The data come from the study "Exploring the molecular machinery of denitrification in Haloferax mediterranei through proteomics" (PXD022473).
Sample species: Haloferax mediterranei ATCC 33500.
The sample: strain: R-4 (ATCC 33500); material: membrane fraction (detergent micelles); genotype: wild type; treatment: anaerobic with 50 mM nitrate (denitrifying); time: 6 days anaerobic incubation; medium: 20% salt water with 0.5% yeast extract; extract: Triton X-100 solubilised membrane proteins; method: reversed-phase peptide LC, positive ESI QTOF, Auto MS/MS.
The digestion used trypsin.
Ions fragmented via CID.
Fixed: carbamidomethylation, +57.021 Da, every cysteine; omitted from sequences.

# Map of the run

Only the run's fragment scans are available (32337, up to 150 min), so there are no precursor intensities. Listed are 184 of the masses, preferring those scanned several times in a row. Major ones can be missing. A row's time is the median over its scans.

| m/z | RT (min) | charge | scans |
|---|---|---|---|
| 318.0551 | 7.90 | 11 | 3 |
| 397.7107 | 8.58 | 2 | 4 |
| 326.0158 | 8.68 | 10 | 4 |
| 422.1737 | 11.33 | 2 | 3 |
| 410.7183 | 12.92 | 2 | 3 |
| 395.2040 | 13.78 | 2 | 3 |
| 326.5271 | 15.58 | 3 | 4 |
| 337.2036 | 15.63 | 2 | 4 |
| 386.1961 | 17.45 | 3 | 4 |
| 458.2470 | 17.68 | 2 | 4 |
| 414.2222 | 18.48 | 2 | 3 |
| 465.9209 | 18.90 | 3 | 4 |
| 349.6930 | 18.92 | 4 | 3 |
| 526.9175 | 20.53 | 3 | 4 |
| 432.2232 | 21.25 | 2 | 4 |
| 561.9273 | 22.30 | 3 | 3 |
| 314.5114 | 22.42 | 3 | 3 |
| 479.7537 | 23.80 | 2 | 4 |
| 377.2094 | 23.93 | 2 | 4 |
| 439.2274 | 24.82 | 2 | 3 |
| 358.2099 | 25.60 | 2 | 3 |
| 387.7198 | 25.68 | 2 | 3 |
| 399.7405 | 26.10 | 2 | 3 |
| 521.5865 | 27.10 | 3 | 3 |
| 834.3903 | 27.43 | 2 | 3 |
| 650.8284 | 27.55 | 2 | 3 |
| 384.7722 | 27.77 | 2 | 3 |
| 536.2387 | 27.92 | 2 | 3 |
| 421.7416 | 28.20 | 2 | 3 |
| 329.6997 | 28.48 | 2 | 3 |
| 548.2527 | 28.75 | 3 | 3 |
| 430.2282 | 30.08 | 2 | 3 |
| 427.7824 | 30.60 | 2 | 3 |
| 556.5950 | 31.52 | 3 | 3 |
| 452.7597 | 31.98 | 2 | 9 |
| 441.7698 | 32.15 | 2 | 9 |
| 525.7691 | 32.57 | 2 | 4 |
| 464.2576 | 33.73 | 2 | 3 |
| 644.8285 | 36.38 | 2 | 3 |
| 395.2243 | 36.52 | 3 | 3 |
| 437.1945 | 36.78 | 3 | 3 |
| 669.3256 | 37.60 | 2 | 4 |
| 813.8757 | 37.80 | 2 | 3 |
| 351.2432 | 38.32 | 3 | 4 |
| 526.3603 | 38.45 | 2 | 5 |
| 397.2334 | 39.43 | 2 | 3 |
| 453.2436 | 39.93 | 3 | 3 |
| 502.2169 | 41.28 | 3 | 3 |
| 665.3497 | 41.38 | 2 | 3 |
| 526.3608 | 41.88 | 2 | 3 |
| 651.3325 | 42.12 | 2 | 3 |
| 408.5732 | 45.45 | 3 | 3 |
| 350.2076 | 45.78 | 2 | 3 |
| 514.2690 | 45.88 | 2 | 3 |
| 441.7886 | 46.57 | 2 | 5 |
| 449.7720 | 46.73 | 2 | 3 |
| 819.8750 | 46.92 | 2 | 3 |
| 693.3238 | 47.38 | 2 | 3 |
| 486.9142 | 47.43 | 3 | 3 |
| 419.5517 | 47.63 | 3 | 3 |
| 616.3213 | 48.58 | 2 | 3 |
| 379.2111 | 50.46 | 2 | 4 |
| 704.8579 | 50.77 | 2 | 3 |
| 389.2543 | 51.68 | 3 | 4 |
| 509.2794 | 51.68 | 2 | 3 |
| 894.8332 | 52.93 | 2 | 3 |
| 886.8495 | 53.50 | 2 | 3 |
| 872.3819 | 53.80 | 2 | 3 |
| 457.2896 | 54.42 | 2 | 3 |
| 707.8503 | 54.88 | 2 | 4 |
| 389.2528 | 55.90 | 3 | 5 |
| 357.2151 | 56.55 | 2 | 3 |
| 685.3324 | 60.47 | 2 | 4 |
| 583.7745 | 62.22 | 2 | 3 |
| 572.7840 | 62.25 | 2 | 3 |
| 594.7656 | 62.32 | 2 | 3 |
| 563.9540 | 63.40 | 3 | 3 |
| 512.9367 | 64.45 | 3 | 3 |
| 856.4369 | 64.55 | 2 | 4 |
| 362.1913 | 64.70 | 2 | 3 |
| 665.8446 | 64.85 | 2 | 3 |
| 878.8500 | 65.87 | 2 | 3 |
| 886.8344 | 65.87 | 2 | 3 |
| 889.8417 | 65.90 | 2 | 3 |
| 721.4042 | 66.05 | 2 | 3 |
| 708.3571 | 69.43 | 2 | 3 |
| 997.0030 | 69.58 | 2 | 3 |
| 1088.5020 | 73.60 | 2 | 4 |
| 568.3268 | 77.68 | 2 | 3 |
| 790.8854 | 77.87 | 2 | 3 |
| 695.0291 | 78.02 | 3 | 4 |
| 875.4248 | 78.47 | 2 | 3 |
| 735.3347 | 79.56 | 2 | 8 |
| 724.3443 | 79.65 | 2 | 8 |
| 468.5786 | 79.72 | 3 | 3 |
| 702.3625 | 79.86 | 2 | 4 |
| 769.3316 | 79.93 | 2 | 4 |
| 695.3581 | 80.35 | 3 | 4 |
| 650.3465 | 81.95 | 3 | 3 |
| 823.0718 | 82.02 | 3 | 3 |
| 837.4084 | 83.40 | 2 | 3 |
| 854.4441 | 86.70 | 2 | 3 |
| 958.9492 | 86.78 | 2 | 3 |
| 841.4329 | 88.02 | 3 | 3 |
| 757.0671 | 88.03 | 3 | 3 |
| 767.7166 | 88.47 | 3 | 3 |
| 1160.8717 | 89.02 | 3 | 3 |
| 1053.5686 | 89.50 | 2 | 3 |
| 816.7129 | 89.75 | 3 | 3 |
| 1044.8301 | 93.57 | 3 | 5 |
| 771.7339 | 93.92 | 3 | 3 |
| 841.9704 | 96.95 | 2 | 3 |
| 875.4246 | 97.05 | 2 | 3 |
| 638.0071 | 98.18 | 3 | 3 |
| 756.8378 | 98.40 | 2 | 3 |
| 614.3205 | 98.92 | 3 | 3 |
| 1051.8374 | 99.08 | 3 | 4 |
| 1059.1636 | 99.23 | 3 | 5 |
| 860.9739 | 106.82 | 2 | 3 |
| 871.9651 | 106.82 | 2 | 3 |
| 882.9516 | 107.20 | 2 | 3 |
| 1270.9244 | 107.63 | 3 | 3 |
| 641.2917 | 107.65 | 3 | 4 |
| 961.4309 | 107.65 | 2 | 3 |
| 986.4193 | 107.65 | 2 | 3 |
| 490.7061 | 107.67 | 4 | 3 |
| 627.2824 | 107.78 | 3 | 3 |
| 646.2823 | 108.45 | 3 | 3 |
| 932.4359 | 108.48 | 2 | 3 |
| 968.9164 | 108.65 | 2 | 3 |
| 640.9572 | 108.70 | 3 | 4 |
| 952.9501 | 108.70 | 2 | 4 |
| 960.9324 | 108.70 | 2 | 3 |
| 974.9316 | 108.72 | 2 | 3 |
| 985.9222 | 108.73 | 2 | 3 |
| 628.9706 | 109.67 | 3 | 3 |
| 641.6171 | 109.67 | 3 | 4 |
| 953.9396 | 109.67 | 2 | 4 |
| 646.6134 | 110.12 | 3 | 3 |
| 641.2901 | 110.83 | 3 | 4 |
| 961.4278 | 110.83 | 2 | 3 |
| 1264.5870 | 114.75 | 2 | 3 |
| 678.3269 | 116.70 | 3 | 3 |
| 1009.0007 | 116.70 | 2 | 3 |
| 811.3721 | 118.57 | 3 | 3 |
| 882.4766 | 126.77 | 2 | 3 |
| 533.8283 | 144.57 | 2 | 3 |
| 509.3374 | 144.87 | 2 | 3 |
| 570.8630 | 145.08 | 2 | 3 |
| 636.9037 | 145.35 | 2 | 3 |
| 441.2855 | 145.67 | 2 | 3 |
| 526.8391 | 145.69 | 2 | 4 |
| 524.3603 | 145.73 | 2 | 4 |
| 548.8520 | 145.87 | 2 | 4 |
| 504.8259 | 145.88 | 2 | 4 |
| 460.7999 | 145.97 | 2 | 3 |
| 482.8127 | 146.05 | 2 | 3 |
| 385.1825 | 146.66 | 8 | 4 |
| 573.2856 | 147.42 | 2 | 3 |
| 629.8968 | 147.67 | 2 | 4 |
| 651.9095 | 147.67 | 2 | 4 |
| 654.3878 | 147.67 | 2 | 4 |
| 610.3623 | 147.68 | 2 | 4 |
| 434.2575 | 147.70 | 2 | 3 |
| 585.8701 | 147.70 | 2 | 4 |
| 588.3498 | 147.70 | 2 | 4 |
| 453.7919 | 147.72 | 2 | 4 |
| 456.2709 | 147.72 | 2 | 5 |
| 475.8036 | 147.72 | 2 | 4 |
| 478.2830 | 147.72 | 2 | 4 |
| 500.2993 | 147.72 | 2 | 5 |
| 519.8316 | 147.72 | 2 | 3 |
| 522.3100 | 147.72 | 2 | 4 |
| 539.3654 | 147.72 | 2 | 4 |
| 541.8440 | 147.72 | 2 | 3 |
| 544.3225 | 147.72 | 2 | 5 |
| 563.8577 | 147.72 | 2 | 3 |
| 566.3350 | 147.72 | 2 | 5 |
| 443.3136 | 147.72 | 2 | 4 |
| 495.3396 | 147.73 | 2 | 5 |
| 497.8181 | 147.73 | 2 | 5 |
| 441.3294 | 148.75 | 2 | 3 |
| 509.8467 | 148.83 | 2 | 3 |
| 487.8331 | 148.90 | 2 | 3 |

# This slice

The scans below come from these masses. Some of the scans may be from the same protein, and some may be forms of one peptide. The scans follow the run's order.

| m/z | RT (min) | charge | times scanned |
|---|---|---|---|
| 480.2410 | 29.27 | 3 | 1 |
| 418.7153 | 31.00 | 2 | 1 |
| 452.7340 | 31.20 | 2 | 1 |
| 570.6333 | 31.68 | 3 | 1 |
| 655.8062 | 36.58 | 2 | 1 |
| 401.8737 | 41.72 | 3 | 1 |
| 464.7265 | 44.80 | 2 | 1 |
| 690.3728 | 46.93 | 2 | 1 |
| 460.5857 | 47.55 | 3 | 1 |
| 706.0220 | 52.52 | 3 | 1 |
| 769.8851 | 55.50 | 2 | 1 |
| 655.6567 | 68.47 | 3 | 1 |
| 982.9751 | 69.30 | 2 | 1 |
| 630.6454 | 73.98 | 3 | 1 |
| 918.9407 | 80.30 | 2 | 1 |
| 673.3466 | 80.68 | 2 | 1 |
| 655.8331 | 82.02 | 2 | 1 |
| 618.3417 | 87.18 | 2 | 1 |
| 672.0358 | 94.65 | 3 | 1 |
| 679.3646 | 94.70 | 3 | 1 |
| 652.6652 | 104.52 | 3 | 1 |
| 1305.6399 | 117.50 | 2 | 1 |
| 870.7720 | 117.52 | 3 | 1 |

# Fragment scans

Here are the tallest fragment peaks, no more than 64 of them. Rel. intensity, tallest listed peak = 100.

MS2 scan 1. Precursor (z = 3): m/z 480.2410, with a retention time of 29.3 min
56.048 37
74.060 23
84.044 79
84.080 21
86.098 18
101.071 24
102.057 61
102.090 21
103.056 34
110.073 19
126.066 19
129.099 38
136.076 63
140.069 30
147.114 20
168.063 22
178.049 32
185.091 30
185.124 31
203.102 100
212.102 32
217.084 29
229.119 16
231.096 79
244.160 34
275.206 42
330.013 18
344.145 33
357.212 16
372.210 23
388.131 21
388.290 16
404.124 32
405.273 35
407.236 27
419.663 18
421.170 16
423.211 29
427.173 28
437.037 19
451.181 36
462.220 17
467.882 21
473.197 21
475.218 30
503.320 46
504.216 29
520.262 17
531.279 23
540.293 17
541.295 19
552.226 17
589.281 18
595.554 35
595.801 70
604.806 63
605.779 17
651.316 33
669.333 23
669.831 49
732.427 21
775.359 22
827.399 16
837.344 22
Match: TEEGYQEVDIKK
How sure: near certain
From: SpoOM family protein (HFX_5285, I3RA56)
Peak assignments:
* 74.060 = y1²⁺
* 84.044 = E-H2O immonium
* 84.080 = K-NH3 immonium
* 86.098 = L/I immonium
* 101.071 = Q immonium
* 136.076 = Y immonium
* 147.114 = y1
* 203.102 = a2
* 231.096 = b2
* 275.206 = y2
* 344.145 = EVD internal
* 357.212 = y6-H2O²⁺
* 388.290 = y3
* 421.170 = YQE internal
* 503.320 = y4
* 531.279 = y9-H2O²⁺
* 540.293 = y9²⁺
* 595.801 = y10-H2O²⁺
* 604.806 = y10²⁺
* 669.333 = y11²⁺

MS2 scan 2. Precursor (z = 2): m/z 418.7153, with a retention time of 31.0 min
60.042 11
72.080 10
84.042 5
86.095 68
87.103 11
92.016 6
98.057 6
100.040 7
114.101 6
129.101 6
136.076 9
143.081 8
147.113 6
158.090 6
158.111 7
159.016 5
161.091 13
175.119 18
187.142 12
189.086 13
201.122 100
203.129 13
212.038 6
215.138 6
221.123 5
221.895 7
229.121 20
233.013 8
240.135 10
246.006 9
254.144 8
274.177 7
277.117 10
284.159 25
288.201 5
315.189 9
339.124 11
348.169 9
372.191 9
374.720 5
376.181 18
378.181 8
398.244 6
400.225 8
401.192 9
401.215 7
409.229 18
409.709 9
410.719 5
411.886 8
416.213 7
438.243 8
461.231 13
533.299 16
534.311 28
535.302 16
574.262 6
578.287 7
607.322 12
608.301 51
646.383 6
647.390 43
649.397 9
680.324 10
Match: DLFEGQK
How sure: toss-up
From: 2-methylcitrate dehydratase (prpD, I3R9U2), if the peptide is right
Peak assignments:
* 86.095 = L/I immonium
* 129.101 = y1-H2O
* 147.113 = y1
* 201.122 = a2
* 229.121 = b2
* 376.181 = b3
* 409.709 = precursor-H2O²⁺
* 461.231 = y4
* 608.301 = y5

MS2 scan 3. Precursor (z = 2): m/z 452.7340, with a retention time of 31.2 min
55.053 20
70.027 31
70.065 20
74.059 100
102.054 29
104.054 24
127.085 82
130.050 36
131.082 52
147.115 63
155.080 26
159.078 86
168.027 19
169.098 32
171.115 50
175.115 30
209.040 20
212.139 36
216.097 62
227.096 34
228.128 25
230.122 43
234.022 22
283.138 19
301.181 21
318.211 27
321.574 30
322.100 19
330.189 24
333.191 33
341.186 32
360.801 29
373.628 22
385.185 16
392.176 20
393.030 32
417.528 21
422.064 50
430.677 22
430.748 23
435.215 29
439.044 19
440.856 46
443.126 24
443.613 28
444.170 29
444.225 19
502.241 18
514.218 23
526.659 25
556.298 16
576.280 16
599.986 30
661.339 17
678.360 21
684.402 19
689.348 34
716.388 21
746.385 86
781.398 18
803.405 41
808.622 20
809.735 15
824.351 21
Match: TGGINEWK
How sure: very likely
From: 2-methylcitrate dehydratase (prpD, I3R9U2)
Peak assignments:
* 74.059 = a1
* 102.054 = E immonium
* 131.082 = a2
* 147.115 = y1
* 159.078 = b2
* 216.097 = b3
* 333.191 = y2
* 444.225 = precursor-NH3²⁺
* 576.280 = y4
* 689.348 = y5
* 746.385 = y6
* 803.405 = y7

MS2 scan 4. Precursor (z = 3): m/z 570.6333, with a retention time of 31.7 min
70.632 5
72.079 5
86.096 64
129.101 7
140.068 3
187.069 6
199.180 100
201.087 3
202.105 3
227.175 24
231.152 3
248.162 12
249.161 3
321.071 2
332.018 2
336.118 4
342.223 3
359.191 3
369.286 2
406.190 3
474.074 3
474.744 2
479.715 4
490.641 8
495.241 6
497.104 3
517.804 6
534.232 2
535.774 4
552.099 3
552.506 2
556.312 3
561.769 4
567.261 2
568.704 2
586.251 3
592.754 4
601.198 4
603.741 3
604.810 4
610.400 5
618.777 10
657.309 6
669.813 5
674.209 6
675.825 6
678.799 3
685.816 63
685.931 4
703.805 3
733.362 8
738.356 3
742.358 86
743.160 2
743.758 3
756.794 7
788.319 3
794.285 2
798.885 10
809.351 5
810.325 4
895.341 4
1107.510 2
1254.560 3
Match: LIIGGGEGDRHEVETK
How sure: very likely
From: 2-methylcitrate dehydratase (prpD, I3R9U2)
Peak assignments:
* 72.079 = V immonium
* 86.096 = L/I immonium
* 129.101 = y1-H2O
* 199.180 = a2
* 227.175 = b2
* 248.162 = y2
* 359.191 = y3-H2O
* 495.241 = y14³⁺
* 535.774 = y9²⁺
* 657.309 = y12²⁺
* 685.816 = y13²⁺
* 733.362 = y14-H2O²⁺
* 742.358 = y6

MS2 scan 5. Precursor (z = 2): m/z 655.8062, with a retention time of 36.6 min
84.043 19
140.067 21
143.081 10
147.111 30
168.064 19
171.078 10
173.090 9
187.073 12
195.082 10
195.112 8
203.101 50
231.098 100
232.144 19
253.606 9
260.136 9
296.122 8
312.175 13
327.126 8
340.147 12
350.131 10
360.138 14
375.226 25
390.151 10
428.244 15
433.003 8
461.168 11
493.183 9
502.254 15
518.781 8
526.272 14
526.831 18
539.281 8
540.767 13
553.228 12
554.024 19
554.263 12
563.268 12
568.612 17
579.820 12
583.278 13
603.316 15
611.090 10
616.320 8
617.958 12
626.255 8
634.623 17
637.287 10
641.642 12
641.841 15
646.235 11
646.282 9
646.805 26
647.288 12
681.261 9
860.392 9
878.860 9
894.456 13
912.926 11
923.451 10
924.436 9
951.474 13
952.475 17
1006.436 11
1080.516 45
Relative to scan 1, this peptide measures about 128.10 Da lighter. Recurring here: scan 1's b2 and y1. Shifted by that mass, divided by the ion's charge: that scan's y4 to 375.226 (y3 here), y10²⁺ to 540.767 (y9²⁺ here).
Match: TEEGYQEVDIK
How sure: near certain
From: SpoOM family protein (HFX_5285, I3RA56)
Peak assignments:
* 84.043 = E-H2O immonium
* 147.111 = y1
* 203.101 = a2
* 231.098 = b2
* 350.131 = EGY internal
* 360.138 = b3
* 375.226 = y3
* 540.767 = y9²⁺
* 646.805 = precursor-H2O²⁺
* 647.288 = precursor-NH3²⁺
* 894.456 = y7
* 951.474 = y8
* 1080.516 = y9

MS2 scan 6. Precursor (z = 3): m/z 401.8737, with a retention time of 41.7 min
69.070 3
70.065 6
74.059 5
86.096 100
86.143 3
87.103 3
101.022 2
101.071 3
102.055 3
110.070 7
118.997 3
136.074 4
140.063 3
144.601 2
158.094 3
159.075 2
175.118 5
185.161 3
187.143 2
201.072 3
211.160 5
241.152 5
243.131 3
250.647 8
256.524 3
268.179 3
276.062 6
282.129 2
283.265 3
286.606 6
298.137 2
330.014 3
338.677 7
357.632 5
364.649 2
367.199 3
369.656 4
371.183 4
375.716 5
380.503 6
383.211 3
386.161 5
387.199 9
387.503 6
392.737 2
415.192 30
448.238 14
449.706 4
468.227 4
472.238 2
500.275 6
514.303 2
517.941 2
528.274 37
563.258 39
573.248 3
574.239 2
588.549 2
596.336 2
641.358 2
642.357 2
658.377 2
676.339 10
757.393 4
Match: REEIIDCIR
How sure: very likely
From: 2-methylcitrate dehydratase (prpD, I3R9U2)
Peak assignments:
* 86.096 = L/I immonium
* 102.055 = E immonium
* 158.094 = y1-NH3
* 175.118 = y1
* 243.131 = EI internal
* 276.062 = DC internal
* 338.677 = y5²⁺
* 387.199 = a3
* 415.192 = b3
* 449.706 = b7-H2O²⁺
* 528.274 = b4
* 563.258 = y4
* 641.358 = b5
* 676.339 = y5

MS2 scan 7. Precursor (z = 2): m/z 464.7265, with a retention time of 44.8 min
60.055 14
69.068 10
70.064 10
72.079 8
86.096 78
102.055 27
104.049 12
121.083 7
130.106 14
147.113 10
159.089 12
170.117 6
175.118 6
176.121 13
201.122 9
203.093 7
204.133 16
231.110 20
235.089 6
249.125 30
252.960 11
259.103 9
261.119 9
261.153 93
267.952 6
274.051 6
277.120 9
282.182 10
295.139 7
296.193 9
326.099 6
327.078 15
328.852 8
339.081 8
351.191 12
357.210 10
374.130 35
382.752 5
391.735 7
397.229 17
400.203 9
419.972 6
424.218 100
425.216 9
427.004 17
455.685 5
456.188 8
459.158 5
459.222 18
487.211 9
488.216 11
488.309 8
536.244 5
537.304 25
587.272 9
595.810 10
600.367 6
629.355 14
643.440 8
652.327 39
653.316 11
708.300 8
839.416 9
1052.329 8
Match: EFDLYGGK
How sure: near certain
From: NfeD family protein (HFX_0769, I3R2N2)
Peak assignments:
* 86.096 = L/I immonium
* 102.055 = a1
* 147.113 = y1
* 204.133 = y2
* 249.125 = a2
* 259.103 = b2-H2O
* 261.153 = y3
* 277.120 = b2
* 374.130 = b3-H2O
* 400.203 = y7²⁺
* 424.218 = y4
* 487.211 = b4-H2O
* 537.304 = y5
* 652.327 = y6

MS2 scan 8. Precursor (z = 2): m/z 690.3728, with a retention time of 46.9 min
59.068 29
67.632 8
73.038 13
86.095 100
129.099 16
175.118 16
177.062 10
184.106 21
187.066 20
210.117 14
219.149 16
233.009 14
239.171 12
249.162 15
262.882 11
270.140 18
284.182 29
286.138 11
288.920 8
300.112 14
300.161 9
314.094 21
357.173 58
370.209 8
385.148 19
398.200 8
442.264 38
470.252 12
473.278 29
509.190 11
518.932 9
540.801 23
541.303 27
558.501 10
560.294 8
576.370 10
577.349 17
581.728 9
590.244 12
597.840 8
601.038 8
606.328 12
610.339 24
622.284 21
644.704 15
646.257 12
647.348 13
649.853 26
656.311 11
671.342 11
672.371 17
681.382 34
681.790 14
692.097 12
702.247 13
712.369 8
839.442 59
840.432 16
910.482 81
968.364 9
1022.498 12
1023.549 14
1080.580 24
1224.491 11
Match: DAIGIAGTAHNALR
How sure: near certain
From: 2-methylcitrate dehydratase (prpD, I3R9U2)
Peak assignments:
* 86.095 = L/I immonium
* 175.118 = y1
* 187.066 = b2
* 300.161 = b3
* 357.173 = b4
* 442.264 = a5
* 470.252 = b5
* 473.278 = y4
* 540.801 = y11²⁺
* 541.303 = b6
* 610.339 = y5
* 681.382 = y6
* 839.442 = y8
* 910.482 = y9
* 1023.549 = y10
* 1080.580 = y11

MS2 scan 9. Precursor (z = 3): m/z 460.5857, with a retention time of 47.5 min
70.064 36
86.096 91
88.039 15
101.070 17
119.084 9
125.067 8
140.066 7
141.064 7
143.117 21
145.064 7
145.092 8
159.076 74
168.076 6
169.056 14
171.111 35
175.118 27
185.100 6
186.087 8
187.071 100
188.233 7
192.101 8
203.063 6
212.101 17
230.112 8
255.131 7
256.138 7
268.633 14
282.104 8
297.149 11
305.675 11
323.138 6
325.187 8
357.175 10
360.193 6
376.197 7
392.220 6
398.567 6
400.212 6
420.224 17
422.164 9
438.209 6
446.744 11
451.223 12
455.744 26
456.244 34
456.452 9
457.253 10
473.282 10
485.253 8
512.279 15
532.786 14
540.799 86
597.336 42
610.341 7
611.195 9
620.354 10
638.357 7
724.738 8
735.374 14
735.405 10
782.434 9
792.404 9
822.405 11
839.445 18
Same neutral mass as scan 8, at another charge. The peaks in common include that scan's b2, b4, y1, y4, y5, y8 and y11²⁺.
Match: DAIGIAGTAHNALR
How sure: near certain
From: 2-methylcitrate dehydratase (prpD, I3R9U2)
Peak assignments:
* 86.096 = L/I immonium
* 88.039 = a1
* 143.117 = IG-CO internal
* 159.076 = a2
* 171.111 = IG internal
* 175.118 = y1
* 186.087 = NA internal
* 187.071 = b2
* 212.101 = AGT-H2O internal
* 230.112 = AGT internal
* 305.675 = y5²⁺
* 357.175 = b4
* 420.224 = y8²⁺
* 446.744 = y9-H2O²⁺
* 455.744 = y9²⁺
* 473.282 = y4
* 512.279 = y10²⁺
* 540.799 = y11²⁺
* 597.336 = y12²⁺
* 610.341 = y5
* 782.434 = y7
* 839.445 = y8

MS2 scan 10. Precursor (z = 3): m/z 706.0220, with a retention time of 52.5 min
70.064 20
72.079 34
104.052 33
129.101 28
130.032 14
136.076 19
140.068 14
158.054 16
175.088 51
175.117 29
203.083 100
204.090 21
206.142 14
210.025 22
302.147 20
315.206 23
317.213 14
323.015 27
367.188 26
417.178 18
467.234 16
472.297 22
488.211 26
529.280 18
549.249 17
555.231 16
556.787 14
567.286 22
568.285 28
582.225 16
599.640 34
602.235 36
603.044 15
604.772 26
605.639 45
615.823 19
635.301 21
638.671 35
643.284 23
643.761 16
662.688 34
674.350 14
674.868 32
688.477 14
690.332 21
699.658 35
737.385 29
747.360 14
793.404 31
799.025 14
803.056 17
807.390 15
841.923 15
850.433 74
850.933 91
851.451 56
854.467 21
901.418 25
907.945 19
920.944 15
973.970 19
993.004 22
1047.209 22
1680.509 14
Match: MAVDPEDKDYLNVRPTPR
How sure: very likely
From: SpoOM family protein (HFX_5285, I3RA56)
Peak assignments:
* 70.064 = P immonium
* 72.079 = V immonium
* 104.052 = M immonium
* 136.076 = Y immonium
* 175.088 = a2
* 175.117 = y1
* 203.083 = b2
* 302.147 = b3
* 417.178 = b4
* 615.823 = y10²⁺
* 737.385 = y12²⁺
* 793.404 = y13-NH3²⁺
* 841.923 = y14-NH3²⁺
* 850.433 = y14²⁺
* 850.933 = y14²⁺ iso1
* 907.945 = y15²⁺
* 993.004 = y17²⁺

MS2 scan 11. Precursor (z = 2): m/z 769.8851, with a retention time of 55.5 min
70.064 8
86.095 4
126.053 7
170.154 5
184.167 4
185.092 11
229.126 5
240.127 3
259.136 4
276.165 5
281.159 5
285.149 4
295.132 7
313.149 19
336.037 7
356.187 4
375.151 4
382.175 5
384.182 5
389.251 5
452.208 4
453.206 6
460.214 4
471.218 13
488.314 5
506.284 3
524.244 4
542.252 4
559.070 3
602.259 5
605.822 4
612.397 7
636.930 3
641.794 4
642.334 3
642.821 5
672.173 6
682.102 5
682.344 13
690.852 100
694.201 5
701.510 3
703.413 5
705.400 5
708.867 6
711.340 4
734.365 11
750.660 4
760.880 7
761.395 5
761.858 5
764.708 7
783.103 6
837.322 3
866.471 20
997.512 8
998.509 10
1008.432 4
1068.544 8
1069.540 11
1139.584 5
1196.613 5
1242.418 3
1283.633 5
Match: ASPSGAAMYNTVLTR
How sure: near certain
From: 2-methylcitrate dehydratase (prpD, I3R9U2)
Peak assignments:
* 70.064 = P immonium
* 86.095 = L/I immonium
* 185.092 = SP internal
* 259.136 = y2-NH3
* 276.165 = y2
* 313.149 = PSGA internal
* 382.175 = b5-H2O
* 389.251 = y3
* 453.206 = b6-H2O
* 471.218 = b6
* 488.314 = y4
* 524.244 = b7-H2O
* 542.252 = b7
* 642.334 = y12²⁺
* 682.344 = y13-NH3²⁺
* 690.852 = y13²⁺
* 703.413 = y6
* 734.365 = y14²⁺
* 760.880 = precursor-H2O²⁺
* 866.471 = y7
* 997.512 = y8
* 1068.544 = y9
* 1069.540 = y9 iso1
* 1139.584 = y10
* 1196.613 = y11
* 1283.633 = y12

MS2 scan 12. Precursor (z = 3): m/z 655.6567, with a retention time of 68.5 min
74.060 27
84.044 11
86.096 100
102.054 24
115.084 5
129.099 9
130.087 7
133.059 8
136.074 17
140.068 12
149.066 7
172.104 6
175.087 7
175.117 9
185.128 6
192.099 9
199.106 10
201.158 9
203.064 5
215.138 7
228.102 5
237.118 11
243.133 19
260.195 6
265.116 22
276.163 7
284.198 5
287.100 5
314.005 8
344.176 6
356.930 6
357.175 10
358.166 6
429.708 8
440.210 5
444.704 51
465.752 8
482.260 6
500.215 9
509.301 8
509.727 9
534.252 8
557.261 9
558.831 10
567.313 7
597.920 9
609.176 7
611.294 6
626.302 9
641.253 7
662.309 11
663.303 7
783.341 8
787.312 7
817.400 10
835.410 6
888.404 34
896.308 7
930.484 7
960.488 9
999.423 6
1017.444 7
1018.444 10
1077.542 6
Match: YTLADGLTIEPEQEETR
How sure: near certain
From: SpoOM family protein (HFX_5285, I3RA56)
Peak assignments:
* 74.060 = T immonium
* 84.044 = E-H2O immonium
* 86.096 = L/I immonium
* 102.054 = E immonium
* 136.074 = Y immonium
* 175.117 = y1
* 185.128 = LA internal
* 215.138 = TL internal
* 243.133 = IE internal
* 265.116 = b2
* 276.163 = y2
* 357.175 = LADG internal
* 444.704 = y7²⁺
* 500.215 = y8-H2O²⁺
* 534.252 = y4
* 557.261 = y9-NH3²⁺
* 662.309 = y5
* 817.400 = b8-H2O
* 835.410 = b8
* 888.404 = y7
* 930.484 = b9-H2O
* 999.423 = y8-H2O
* 1017.444 = y8
* 1077.542 = b10

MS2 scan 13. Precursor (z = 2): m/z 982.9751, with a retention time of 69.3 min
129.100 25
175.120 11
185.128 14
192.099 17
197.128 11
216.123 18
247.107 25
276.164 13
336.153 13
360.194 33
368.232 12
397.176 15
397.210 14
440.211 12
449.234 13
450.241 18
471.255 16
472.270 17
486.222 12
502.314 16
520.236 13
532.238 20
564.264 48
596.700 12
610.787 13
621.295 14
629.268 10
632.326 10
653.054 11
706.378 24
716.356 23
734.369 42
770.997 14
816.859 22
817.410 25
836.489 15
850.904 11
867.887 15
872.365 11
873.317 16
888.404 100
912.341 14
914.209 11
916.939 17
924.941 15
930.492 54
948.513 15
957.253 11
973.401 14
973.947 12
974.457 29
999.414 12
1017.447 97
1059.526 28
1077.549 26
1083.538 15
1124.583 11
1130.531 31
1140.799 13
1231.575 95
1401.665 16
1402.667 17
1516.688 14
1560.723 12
The same neutral mass as scan 12, at another charge. Recurring here: scan 12's b10, y1, y2, y7 and y8.
Match: YTLADGLTIEPEQEETR
How sure: near certain
From: SpoOM family protein (HFX_5285, I3RA56)
Peak assignments:
* 175.120 = y1
* 185.128 = LA internal
* 247.107 = b2-H2O
* 276.164 = y2
* 360.194 = b3-H2O
* 449.234 = b4
* 564.264 = b5
* 621.295 = b6
* 706.378 = a7
* 716.356 = b7-H2O
* 734.369 = b7
* 817.410 = b8-H2O
* 850.904 = y15²⁺
* 888.404 = y7
* 930.492 = b9-H2O
* 948.513 = b9
* 974.457 = precursor-NH3²⁺
* 1017.447 = y8
* 1059.526 = b10-H2O
* 1077.549 = b10
* 1130.531 = y9
* 1231.575 = y10
* 1401.665 = y12
* 1402.667 = y12 iso1
* 1516.688 = y13
* 1560.723 = b14

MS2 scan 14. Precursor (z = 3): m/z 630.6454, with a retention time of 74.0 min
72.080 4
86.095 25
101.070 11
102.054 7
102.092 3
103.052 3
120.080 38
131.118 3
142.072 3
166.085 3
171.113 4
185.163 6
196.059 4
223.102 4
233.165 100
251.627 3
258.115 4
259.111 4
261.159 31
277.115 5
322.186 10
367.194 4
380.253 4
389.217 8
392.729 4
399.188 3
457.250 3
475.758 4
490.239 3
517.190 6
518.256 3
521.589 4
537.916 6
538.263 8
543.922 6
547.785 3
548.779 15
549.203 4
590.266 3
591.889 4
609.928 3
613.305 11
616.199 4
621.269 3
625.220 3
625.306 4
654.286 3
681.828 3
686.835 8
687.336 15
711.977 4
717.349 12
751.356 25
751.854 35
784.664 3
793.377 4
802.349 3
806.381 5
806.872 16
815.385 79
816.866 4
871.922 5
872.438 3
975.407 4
Match: FIQEFEFRPTSGEFR
How sure: near certain
From: SpoOM family protein (HFX_5285, I3RA56)
Peak assignments:
* 86.095 = L/I immonium
* 101.070 = Q immonium
* 102.054 = E immonium
* 120.080 = F immonium
* 233.165 = a2
* 261.159 = b2
* 322.186 = y2
* 389.217 = b3
* 490.239 = y4-H2O
* 518.256 = b4
* 543.922 = y13³⁺
* 548.779 = y9²⁺
* 613.305 = y10²⁺
* 686.835 = y11²⁺
* 751.356 = y12²⁺
* 751.854 = y12²⁺ iso1
* 793.377 = y7
* 806.381 = y13-H2O²⁺
* 806.872 = y13-NH3²⁺
* 815.385 = y13²⁺
* 871.922 = y14²⁺

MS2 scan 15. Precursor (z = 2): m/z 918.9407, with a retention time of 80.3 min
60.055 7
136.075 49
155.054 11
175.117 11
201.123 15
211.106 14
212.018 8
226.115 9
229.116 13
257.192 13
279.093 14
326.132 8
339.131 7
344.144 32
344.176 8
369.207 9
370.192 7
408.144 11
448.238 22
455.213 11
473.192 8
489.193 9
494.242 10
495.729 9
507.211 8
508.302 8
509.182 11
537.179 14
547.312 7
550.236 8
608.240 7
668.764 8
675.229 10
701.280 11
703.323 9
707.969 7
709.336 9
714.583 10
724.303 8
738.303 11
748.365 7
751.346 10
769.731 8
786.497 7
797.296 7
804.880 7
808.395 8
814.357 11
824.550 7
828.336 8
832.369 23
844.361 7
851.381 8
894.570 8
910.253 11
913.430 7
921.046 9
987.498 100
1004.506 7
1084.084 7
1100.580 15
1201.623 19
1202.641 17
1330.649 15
Match: EVDYETLPDDIVEATK
How sure: near certain
From: 2-methylcitrate dehydratase (prpD, I3R9U2)
Peak assignments:
* 136.075 = Y immonium
* 201.123 = a2
* 211.106 = b2-H2O
* 229.116 = b2
* 326.132 = b3-H2O
* 344.144 = b3
* 448.238 = y4
* 489.193 = b4-H2O
* 494.242 = y9²⁺
* 507.211 = b4
* 509.182 = DYET internal
* 547.312 = y5
* 804.880 = y14²⁺
* 832.369 = b7-H2O
* 987.498 = y9
* 1100.580 = y10
* 1201.623 = y11
* 1330.649 = y12

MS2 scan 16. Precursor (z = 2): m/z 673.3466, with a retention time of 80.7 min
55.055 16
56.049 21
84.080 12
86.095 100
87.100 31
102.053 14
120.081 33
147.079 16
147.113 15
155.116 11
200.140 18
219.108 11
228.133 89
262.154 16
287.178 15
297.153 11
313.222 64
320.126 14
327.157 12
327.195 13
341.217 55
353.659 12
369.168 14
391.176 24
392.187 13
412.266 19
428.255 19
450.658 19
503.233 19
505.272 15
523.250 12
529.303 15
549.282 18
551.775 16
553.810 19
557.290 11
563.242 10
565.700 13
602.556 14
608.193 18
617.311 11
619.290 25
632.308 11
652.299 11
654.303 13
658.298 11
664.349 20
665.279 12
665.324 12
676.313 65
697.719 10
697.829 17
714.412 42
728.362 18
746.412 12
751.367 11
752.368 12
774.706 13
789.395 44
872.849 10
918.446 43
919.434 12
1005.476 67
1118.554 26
Match: GGILSELGDLDEK
How sure: near certain
From: SpoOM family protein (HFX_5285, I3RA56)
Peak assignments:
* 84.080 = K-NH3 immonium
* 86.095 = L/I immonium
* 147.113 = y1
* 200.140 = a3
* 228.133 = b3
* 313.222 = a4
* 341.217 = b4
* 391.176 = y3
* 428.255 = b5
* 503.233 = y9²⁺
* 557.290 = b6
* 619.290 = y5
* 658.298 = y6-H2O
* 676.313 = y6
* 789.395 = y7
* 918.446 = y8
* 1005.476 = y9
* 1118.554 = y10

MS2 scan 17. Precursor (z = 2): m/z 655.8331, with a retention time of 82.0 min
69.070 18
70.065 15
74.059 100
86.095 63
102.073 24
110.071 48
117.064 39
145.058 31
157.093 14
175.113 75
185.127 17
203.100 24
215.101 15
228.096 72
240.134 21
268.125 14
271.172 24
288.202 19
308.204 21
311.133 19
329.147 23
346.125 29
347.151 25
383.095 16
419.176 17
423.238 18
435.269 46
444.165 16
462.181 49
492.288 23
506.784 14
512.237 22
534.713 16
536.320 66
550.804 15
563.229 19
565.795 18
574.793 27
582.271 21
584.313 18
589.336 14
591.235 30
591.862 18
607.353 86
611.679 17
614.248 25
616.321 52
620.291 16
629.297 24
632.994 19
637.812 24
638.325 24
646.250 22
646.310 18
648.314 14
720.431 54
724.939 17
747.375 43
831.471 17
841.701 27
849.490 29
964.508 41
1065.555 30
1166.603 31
Match: (+43.01)-TTTDELATFIR
How sure: very likely
From: 2-methylcitrate dehydratase (prpD, I3R9U2)
Peak assignments:
* 74.059 = T immonium
* 86.095 = L/I immonium
* 117.064 = a1
* 145.058 = b1
* 185.127 = LA internal
* 203.100 = TT internal
* 228.096 = b2-H2O
* 271.172 = y2-NH3
* 288.202 = y2
* 329.147 = b3-H2O
* 346.125 = TDE internal
* 347.151 = b3
* 435.269 = y3
* 444.165 = b4-H2O
* 462.181 = b4
* 536.320 = y4
* 574.793 = y10-H2O²⁺
* 589.336 = y5-H2O
* 607.353 = y5
* 720.431 = y6
* 831.471 = y7-H2O
* 849.490 = y7
* 964.508 = y8
* 1065.555 = y9
* 1166.603 = y10

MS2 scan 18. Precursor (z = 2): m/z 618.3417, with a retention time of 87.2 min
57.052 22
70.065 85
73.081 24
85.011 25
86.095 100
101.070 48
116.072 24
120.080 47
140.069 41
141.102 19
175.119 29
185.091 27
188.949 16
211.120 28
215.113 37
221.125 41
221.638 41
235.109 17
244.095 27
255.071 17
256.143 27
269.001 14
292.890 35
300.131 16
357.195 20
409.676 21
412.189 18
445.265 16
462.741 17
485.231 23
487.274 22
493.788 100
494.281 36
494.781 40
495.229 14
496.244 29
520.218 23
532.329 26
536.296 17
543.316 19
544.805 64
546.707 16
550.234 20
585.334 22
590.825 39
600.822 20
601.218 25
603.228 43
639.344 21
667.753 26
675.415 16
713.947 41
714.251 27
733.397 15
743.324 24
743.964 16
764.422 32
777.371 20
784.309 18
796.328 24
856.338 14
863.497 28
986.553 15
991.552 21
Match: FPQVFLSELR
How sure: near certain
From: ABC transporter permease (HFX_6175, I3RAN9)
Peak assignments:
* 70.065 = P immonium
* 86.095 = L/I immonium
* 101.070 = Q immonium
* 120.080 = F immonium
* 175.119 = y1
* 487.274 = y8-H2O²⁺
* 536.296 = y9-NH3²⁺
* 544.805 = y9²⁺
* 585.334 = PQVFL internal
* 764.422 = y6
* 863.497 = y7
* 991.552 = y8

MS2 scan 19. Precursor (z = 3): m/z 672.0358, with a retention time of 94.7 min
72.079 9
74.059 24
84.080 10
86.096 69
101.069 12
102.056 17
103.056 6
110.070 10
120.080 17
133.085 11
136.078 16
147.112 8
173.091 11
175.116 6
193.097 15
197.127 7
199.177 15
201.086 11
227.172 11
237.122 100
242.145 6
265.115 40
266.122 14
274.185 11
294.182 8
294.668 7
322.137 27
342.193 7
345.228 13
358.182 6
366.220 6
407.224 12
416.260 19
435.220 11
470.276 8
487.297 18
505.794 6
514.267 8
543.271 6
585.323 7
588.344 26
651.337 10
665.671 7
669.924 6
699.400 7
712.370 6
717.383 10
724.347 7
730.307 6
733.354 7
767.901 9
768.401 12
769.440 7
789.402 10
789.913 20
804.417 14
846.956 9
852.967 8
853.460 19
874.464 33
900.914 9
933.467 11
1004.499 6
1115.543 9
Match: LLDSVGIALGAAESETAAAVR
How sure: near certain
From: 2-methylcitrate dehydratase (prpD, I3R9U2)
Peak assignments:
* 72.079 = V immonium
* 74.059 = T immonium
* 86.096 = L/I immonium
* 102.056 = E immonium
* 175.116 = y1
* 199.177 = a2
* 227.172 = b2
* 274.185 = y2
* 345.228 = y3
* 416.260 = y4
* 470.276 = y5-NH3
* 487.297 = y5
* 585.323 = b6
* 588.344 = y6
* 717.383 = y7
* 769.440 = b8
* 804.417 = y8
* 933.467 = y9
* 1004.499 = y10
* 1115.543 = y12-NH3

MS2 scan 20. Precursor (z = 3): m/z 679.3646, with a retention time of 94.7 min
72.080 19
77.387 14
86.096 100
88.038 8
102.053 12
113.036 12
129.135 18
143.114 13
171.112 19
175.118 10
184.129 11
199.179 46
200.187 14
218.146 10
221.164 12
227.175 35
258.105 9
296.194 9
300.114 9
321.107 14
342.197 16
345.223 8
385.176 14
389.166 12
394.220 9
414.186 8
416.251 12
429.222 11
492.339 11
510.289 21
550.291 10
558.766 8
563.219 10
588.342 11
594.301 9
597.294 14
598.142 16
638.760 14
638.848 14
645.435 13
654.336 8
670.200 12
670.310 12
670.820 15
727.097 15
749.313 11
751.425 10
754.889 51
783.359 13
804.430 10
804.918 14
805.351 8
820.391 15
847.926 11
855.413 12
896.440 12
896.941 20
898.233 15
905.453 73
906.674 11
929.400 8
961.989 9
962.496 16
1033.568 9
Match: LLDSVGIALGAAESETAAAVR + a sodium ion in place of a proton (+21.982 Da) (site open)
How sure: toss-up
From: 2-methylcitrate dehydratase (prpD, I3R9U2), if the peptide is right
Peak assignments:
* 72.080 = V immonium
* 86.096 = L/I immonium
* 88.038 = D immonium
* 102.053 = E immonium
* 171.112 = GI internal
* 175.118 = y1
* 199.179 = a2
* 227.175 = b2
* 342.197 = b3
* 345.223 = y3
* 389.166 = SETA internal
* 510.289 = b5-H2O
* 588.342 = y6
* 751.425 = b8-H2O
* 754.889 = y16²⁺
* 804.430 = y8
* 847.926 = y18²⁺
* 896.440 = y19-H2O²⁺
* 896.941 = y19-NH3²⁺
* 905.453 = y19²⁺
* 961.989 = y20²⁺
* 962.496 = y20²⁺ iso1

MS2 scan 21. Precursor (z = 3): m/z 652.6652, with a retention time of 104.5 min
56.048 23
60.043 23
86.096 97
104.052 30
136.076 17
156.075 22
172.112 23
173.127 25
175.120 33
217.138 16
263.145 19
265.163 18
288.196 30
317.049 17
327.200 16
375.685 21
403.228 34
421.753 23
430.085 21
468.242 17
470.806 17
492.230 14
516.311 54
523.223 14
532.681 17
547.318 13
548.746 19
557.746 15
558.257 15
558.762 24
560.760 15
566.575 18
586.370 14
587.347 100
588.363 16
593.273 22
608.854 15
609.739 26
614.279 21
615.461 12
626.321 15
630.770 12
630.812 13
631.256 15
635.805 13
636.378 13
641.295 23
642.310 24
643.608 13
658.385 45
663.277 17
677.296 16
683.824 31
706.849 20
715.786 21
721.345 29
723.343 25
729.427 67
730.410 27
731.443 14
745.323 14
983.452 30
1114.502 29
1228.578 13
Match: AQADHSLPYMLAAALIDR
How sure: very likely
From: 2-methylcitrate dehydratase (prpD, I3R9U2)
Peak assignments:
* 60.043 = S immonium
* 86.096 = L/I immonium
* 104.052 = M immonium
* 136.076 = Y immonium
* 175.120 = y1
* 327.200 = LAAA internal
* 403.228 = y3
* 421.753 = y8²⁺
* 492.230 = b9²⁺
* 516.311 = y4
* 523.223 = b5
* 548.746 = b10-H2O²⁺
* 557.746 = b10²⁺
* 587.347 = y5
* 641.295 = b12-NH3²⁺
* 658.385 = y6
* 723.343 = b7
* 729.427 = y7
* 983.452 = b9
* 1114.502 = b10

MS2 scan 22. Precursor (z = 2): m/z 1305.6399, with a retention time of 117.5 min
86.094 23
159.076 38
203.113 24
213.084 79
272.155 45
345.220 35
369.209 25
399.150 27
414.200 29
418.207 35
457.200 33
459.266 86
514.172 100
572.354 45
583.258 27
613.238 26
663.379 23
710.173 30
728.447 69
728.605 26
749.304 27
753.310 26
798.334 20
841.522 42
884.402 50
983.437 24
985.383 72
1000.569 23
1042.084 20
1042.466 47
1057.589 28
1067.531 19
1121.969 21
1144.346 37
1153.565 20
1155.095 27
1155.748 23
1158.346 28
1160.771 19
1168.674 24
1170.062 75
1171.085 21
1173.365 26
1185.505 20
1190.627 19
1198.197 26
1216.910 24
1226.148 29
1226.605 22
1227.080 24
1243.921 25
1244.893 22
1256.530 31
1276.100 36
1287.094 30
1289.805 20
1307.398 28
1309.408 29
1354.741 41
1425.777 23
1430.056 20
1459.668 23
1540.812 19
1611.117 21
Match: SALPDADDVWDADANNVLGVLNGLR
How sure: near certain
From: Uncharacterized protein (HFX_0482, I3R1V4)
Peak assignments:
* 86.094 = L/I immonium
* 159.076 = b2
* 272.155 = b3
* 345.220 = y3
* 369.209 = b4
* 399.150 = PDAD internal
* 459.266 = y4
* 514.172 = PDADD internal
* 572.354 = y5
* 728.447 = y7
* 841.522 = y8
* 884.402 = b9
* 1168.674 = y11
* 1170.062 = y22²⁺
* 1185.505 = b11
* 1226.605 = y23²⁺
* 1256.530 = b12
* 1354.741 = y13
* 1425.777 = y14
* 1540.812 = y15

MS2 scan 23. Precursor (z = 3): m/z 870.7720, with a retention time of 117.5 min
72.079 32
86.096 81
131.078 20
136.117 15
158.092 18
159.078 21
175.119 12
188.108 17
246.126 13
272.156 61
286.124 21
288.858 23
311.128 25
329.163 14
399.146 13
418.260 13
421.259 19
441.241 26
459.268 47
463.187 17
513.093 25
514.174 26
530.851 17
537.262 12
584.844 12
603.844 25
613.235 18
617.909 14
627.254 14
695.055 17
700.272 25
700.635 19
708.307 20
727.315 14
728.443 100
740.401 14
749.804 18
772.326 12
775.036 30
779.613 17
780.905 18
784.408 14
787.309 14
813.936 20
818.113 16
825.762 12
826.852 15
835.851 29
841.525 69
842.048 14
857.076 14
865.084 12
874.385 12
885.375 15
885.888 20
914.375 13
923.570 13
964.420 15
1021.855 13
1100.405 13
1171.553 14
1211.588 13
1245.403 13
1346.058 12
Same neutral mass as scan 22, at another charge and at about the same time. Shared peaks include scan 22's b2, b3, y4, y7 and y8.
Match: SALPDADDVWDADANNVLGVLNGLR
How sure: very likely
From: Uncharacterized protein (HFX_0482, I3R1V4)
Peak assignments:
* 72.079 = V immonium
* 86.096 = L/I immonium
* 158.092 = y1-NH3
* 159.078 = b2
* 175.119 = y1
* 272.156 = b3
* 459.268 = y4
* 537.262 = b6-H2O
* 584.844 = y11²⁺
* 728.443 = y7
* 841.525 = y8
* 865.084 = precursor-NH3³⁺
* 923.570 = y9-NH3

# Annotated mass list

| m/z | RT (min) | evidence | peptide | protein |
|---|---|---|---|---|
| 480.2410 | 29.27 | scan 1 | TEEGYQEVDIKK | SpoOM family protein (I3RA56) |
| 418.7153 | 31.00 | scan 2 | DLFEGQK (uncertain) | prpD, if the peptide is right |
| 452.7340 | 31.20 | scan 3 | TGGINEWK | prpD |
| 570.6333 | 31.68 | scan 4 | LIIGGGEGDRHEVETK | prpD |
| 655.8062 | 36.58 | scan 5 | TEEGYQEVDIK | SpoOM family protein (I3RA56) |
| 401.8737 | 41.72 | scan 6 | REEIIDCIR | prpD |
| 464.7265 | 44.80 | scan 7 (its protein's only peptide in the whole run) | EFDLYGGK | NfeD family protein (I3R2N2) (rests on one peptide) |
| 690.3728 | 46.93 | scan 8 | DAIGIAGTAHNALR | prpD |
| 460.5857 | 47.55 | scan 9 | DAIGIAGTAHNALR | prpD |
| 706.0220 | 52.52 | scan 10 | MAVDPEDKDYLNVRPTPR | SpoOM family protein (I3RA56) |
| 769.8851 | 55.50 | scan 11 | ASPSGAAMYNTVLTR | prpD |
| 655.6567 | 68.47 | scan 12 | YTLADGLTIEPEQEETR | SpoOM family protein (I3RA56) |
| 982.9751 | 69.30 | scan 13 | YTLADGLTIEPEQEETR | SpoOM family protein (I3RA56) |
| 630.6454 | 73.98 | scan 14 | FIQEFEFRPTSGEFR | SpoOM family protein (I3RA56) |
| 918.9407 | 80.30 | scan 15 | EVDYETLPDDIVEATK | prpD |
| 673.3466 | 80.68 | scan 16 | GGILSELGDLDEK | SpoOM family protein (I3RA56) |
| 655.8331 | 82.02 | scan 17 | (+43.01)-TTTDELATFIR | prpD |
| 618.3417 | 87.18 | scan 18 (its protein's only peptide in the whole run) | FPQVFLSELR | ABC transporter permease (I3RAN9) (rests on one peptide) |
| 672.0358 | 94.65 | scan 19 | LLDSVGIALGAAESETAAAVR | prpD |
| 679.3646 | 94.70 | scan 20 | LLDSVGIALGAAESETAAAVR, carrying a sodium ion in place of a proton (+21.982 Da) at an undetermined site (only a guess) | prpD, if the peptide is right |
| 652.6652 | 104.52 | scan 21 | AQADHSLPYMLAAALIDR | prpD |
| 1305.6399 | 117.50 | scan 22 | SALPDADDVWDADANNVLGVLNGLR | Uncharacterized protein (I3R1V4) |
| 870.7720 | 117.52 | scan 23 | SALPDADDVWDADANNVLGVLNGLR | Uncharacterized protein (I3R1V4) |

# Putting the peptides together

- Scans 1, 5, 10, 12, 13, 14 and 16: 6 peptides of SpoOM family protein (HFX_5285, I3RA56). These scans cover residues 58-86, 115-132, 166-180 and 207-219 of its 245 residues.
- Scans 3, 4, 6, 8, 9, 11, 15, 17, 19 and 21: 9 peptides of 2-methylcitrate dehydratase (prpD, I3R9U2). These scans cover residues 2-28, 31-51, 71-85, 175-188, 192-199, 301-334 and 426-434 of its 449 residues. Scans 2 and 20 may belong here too.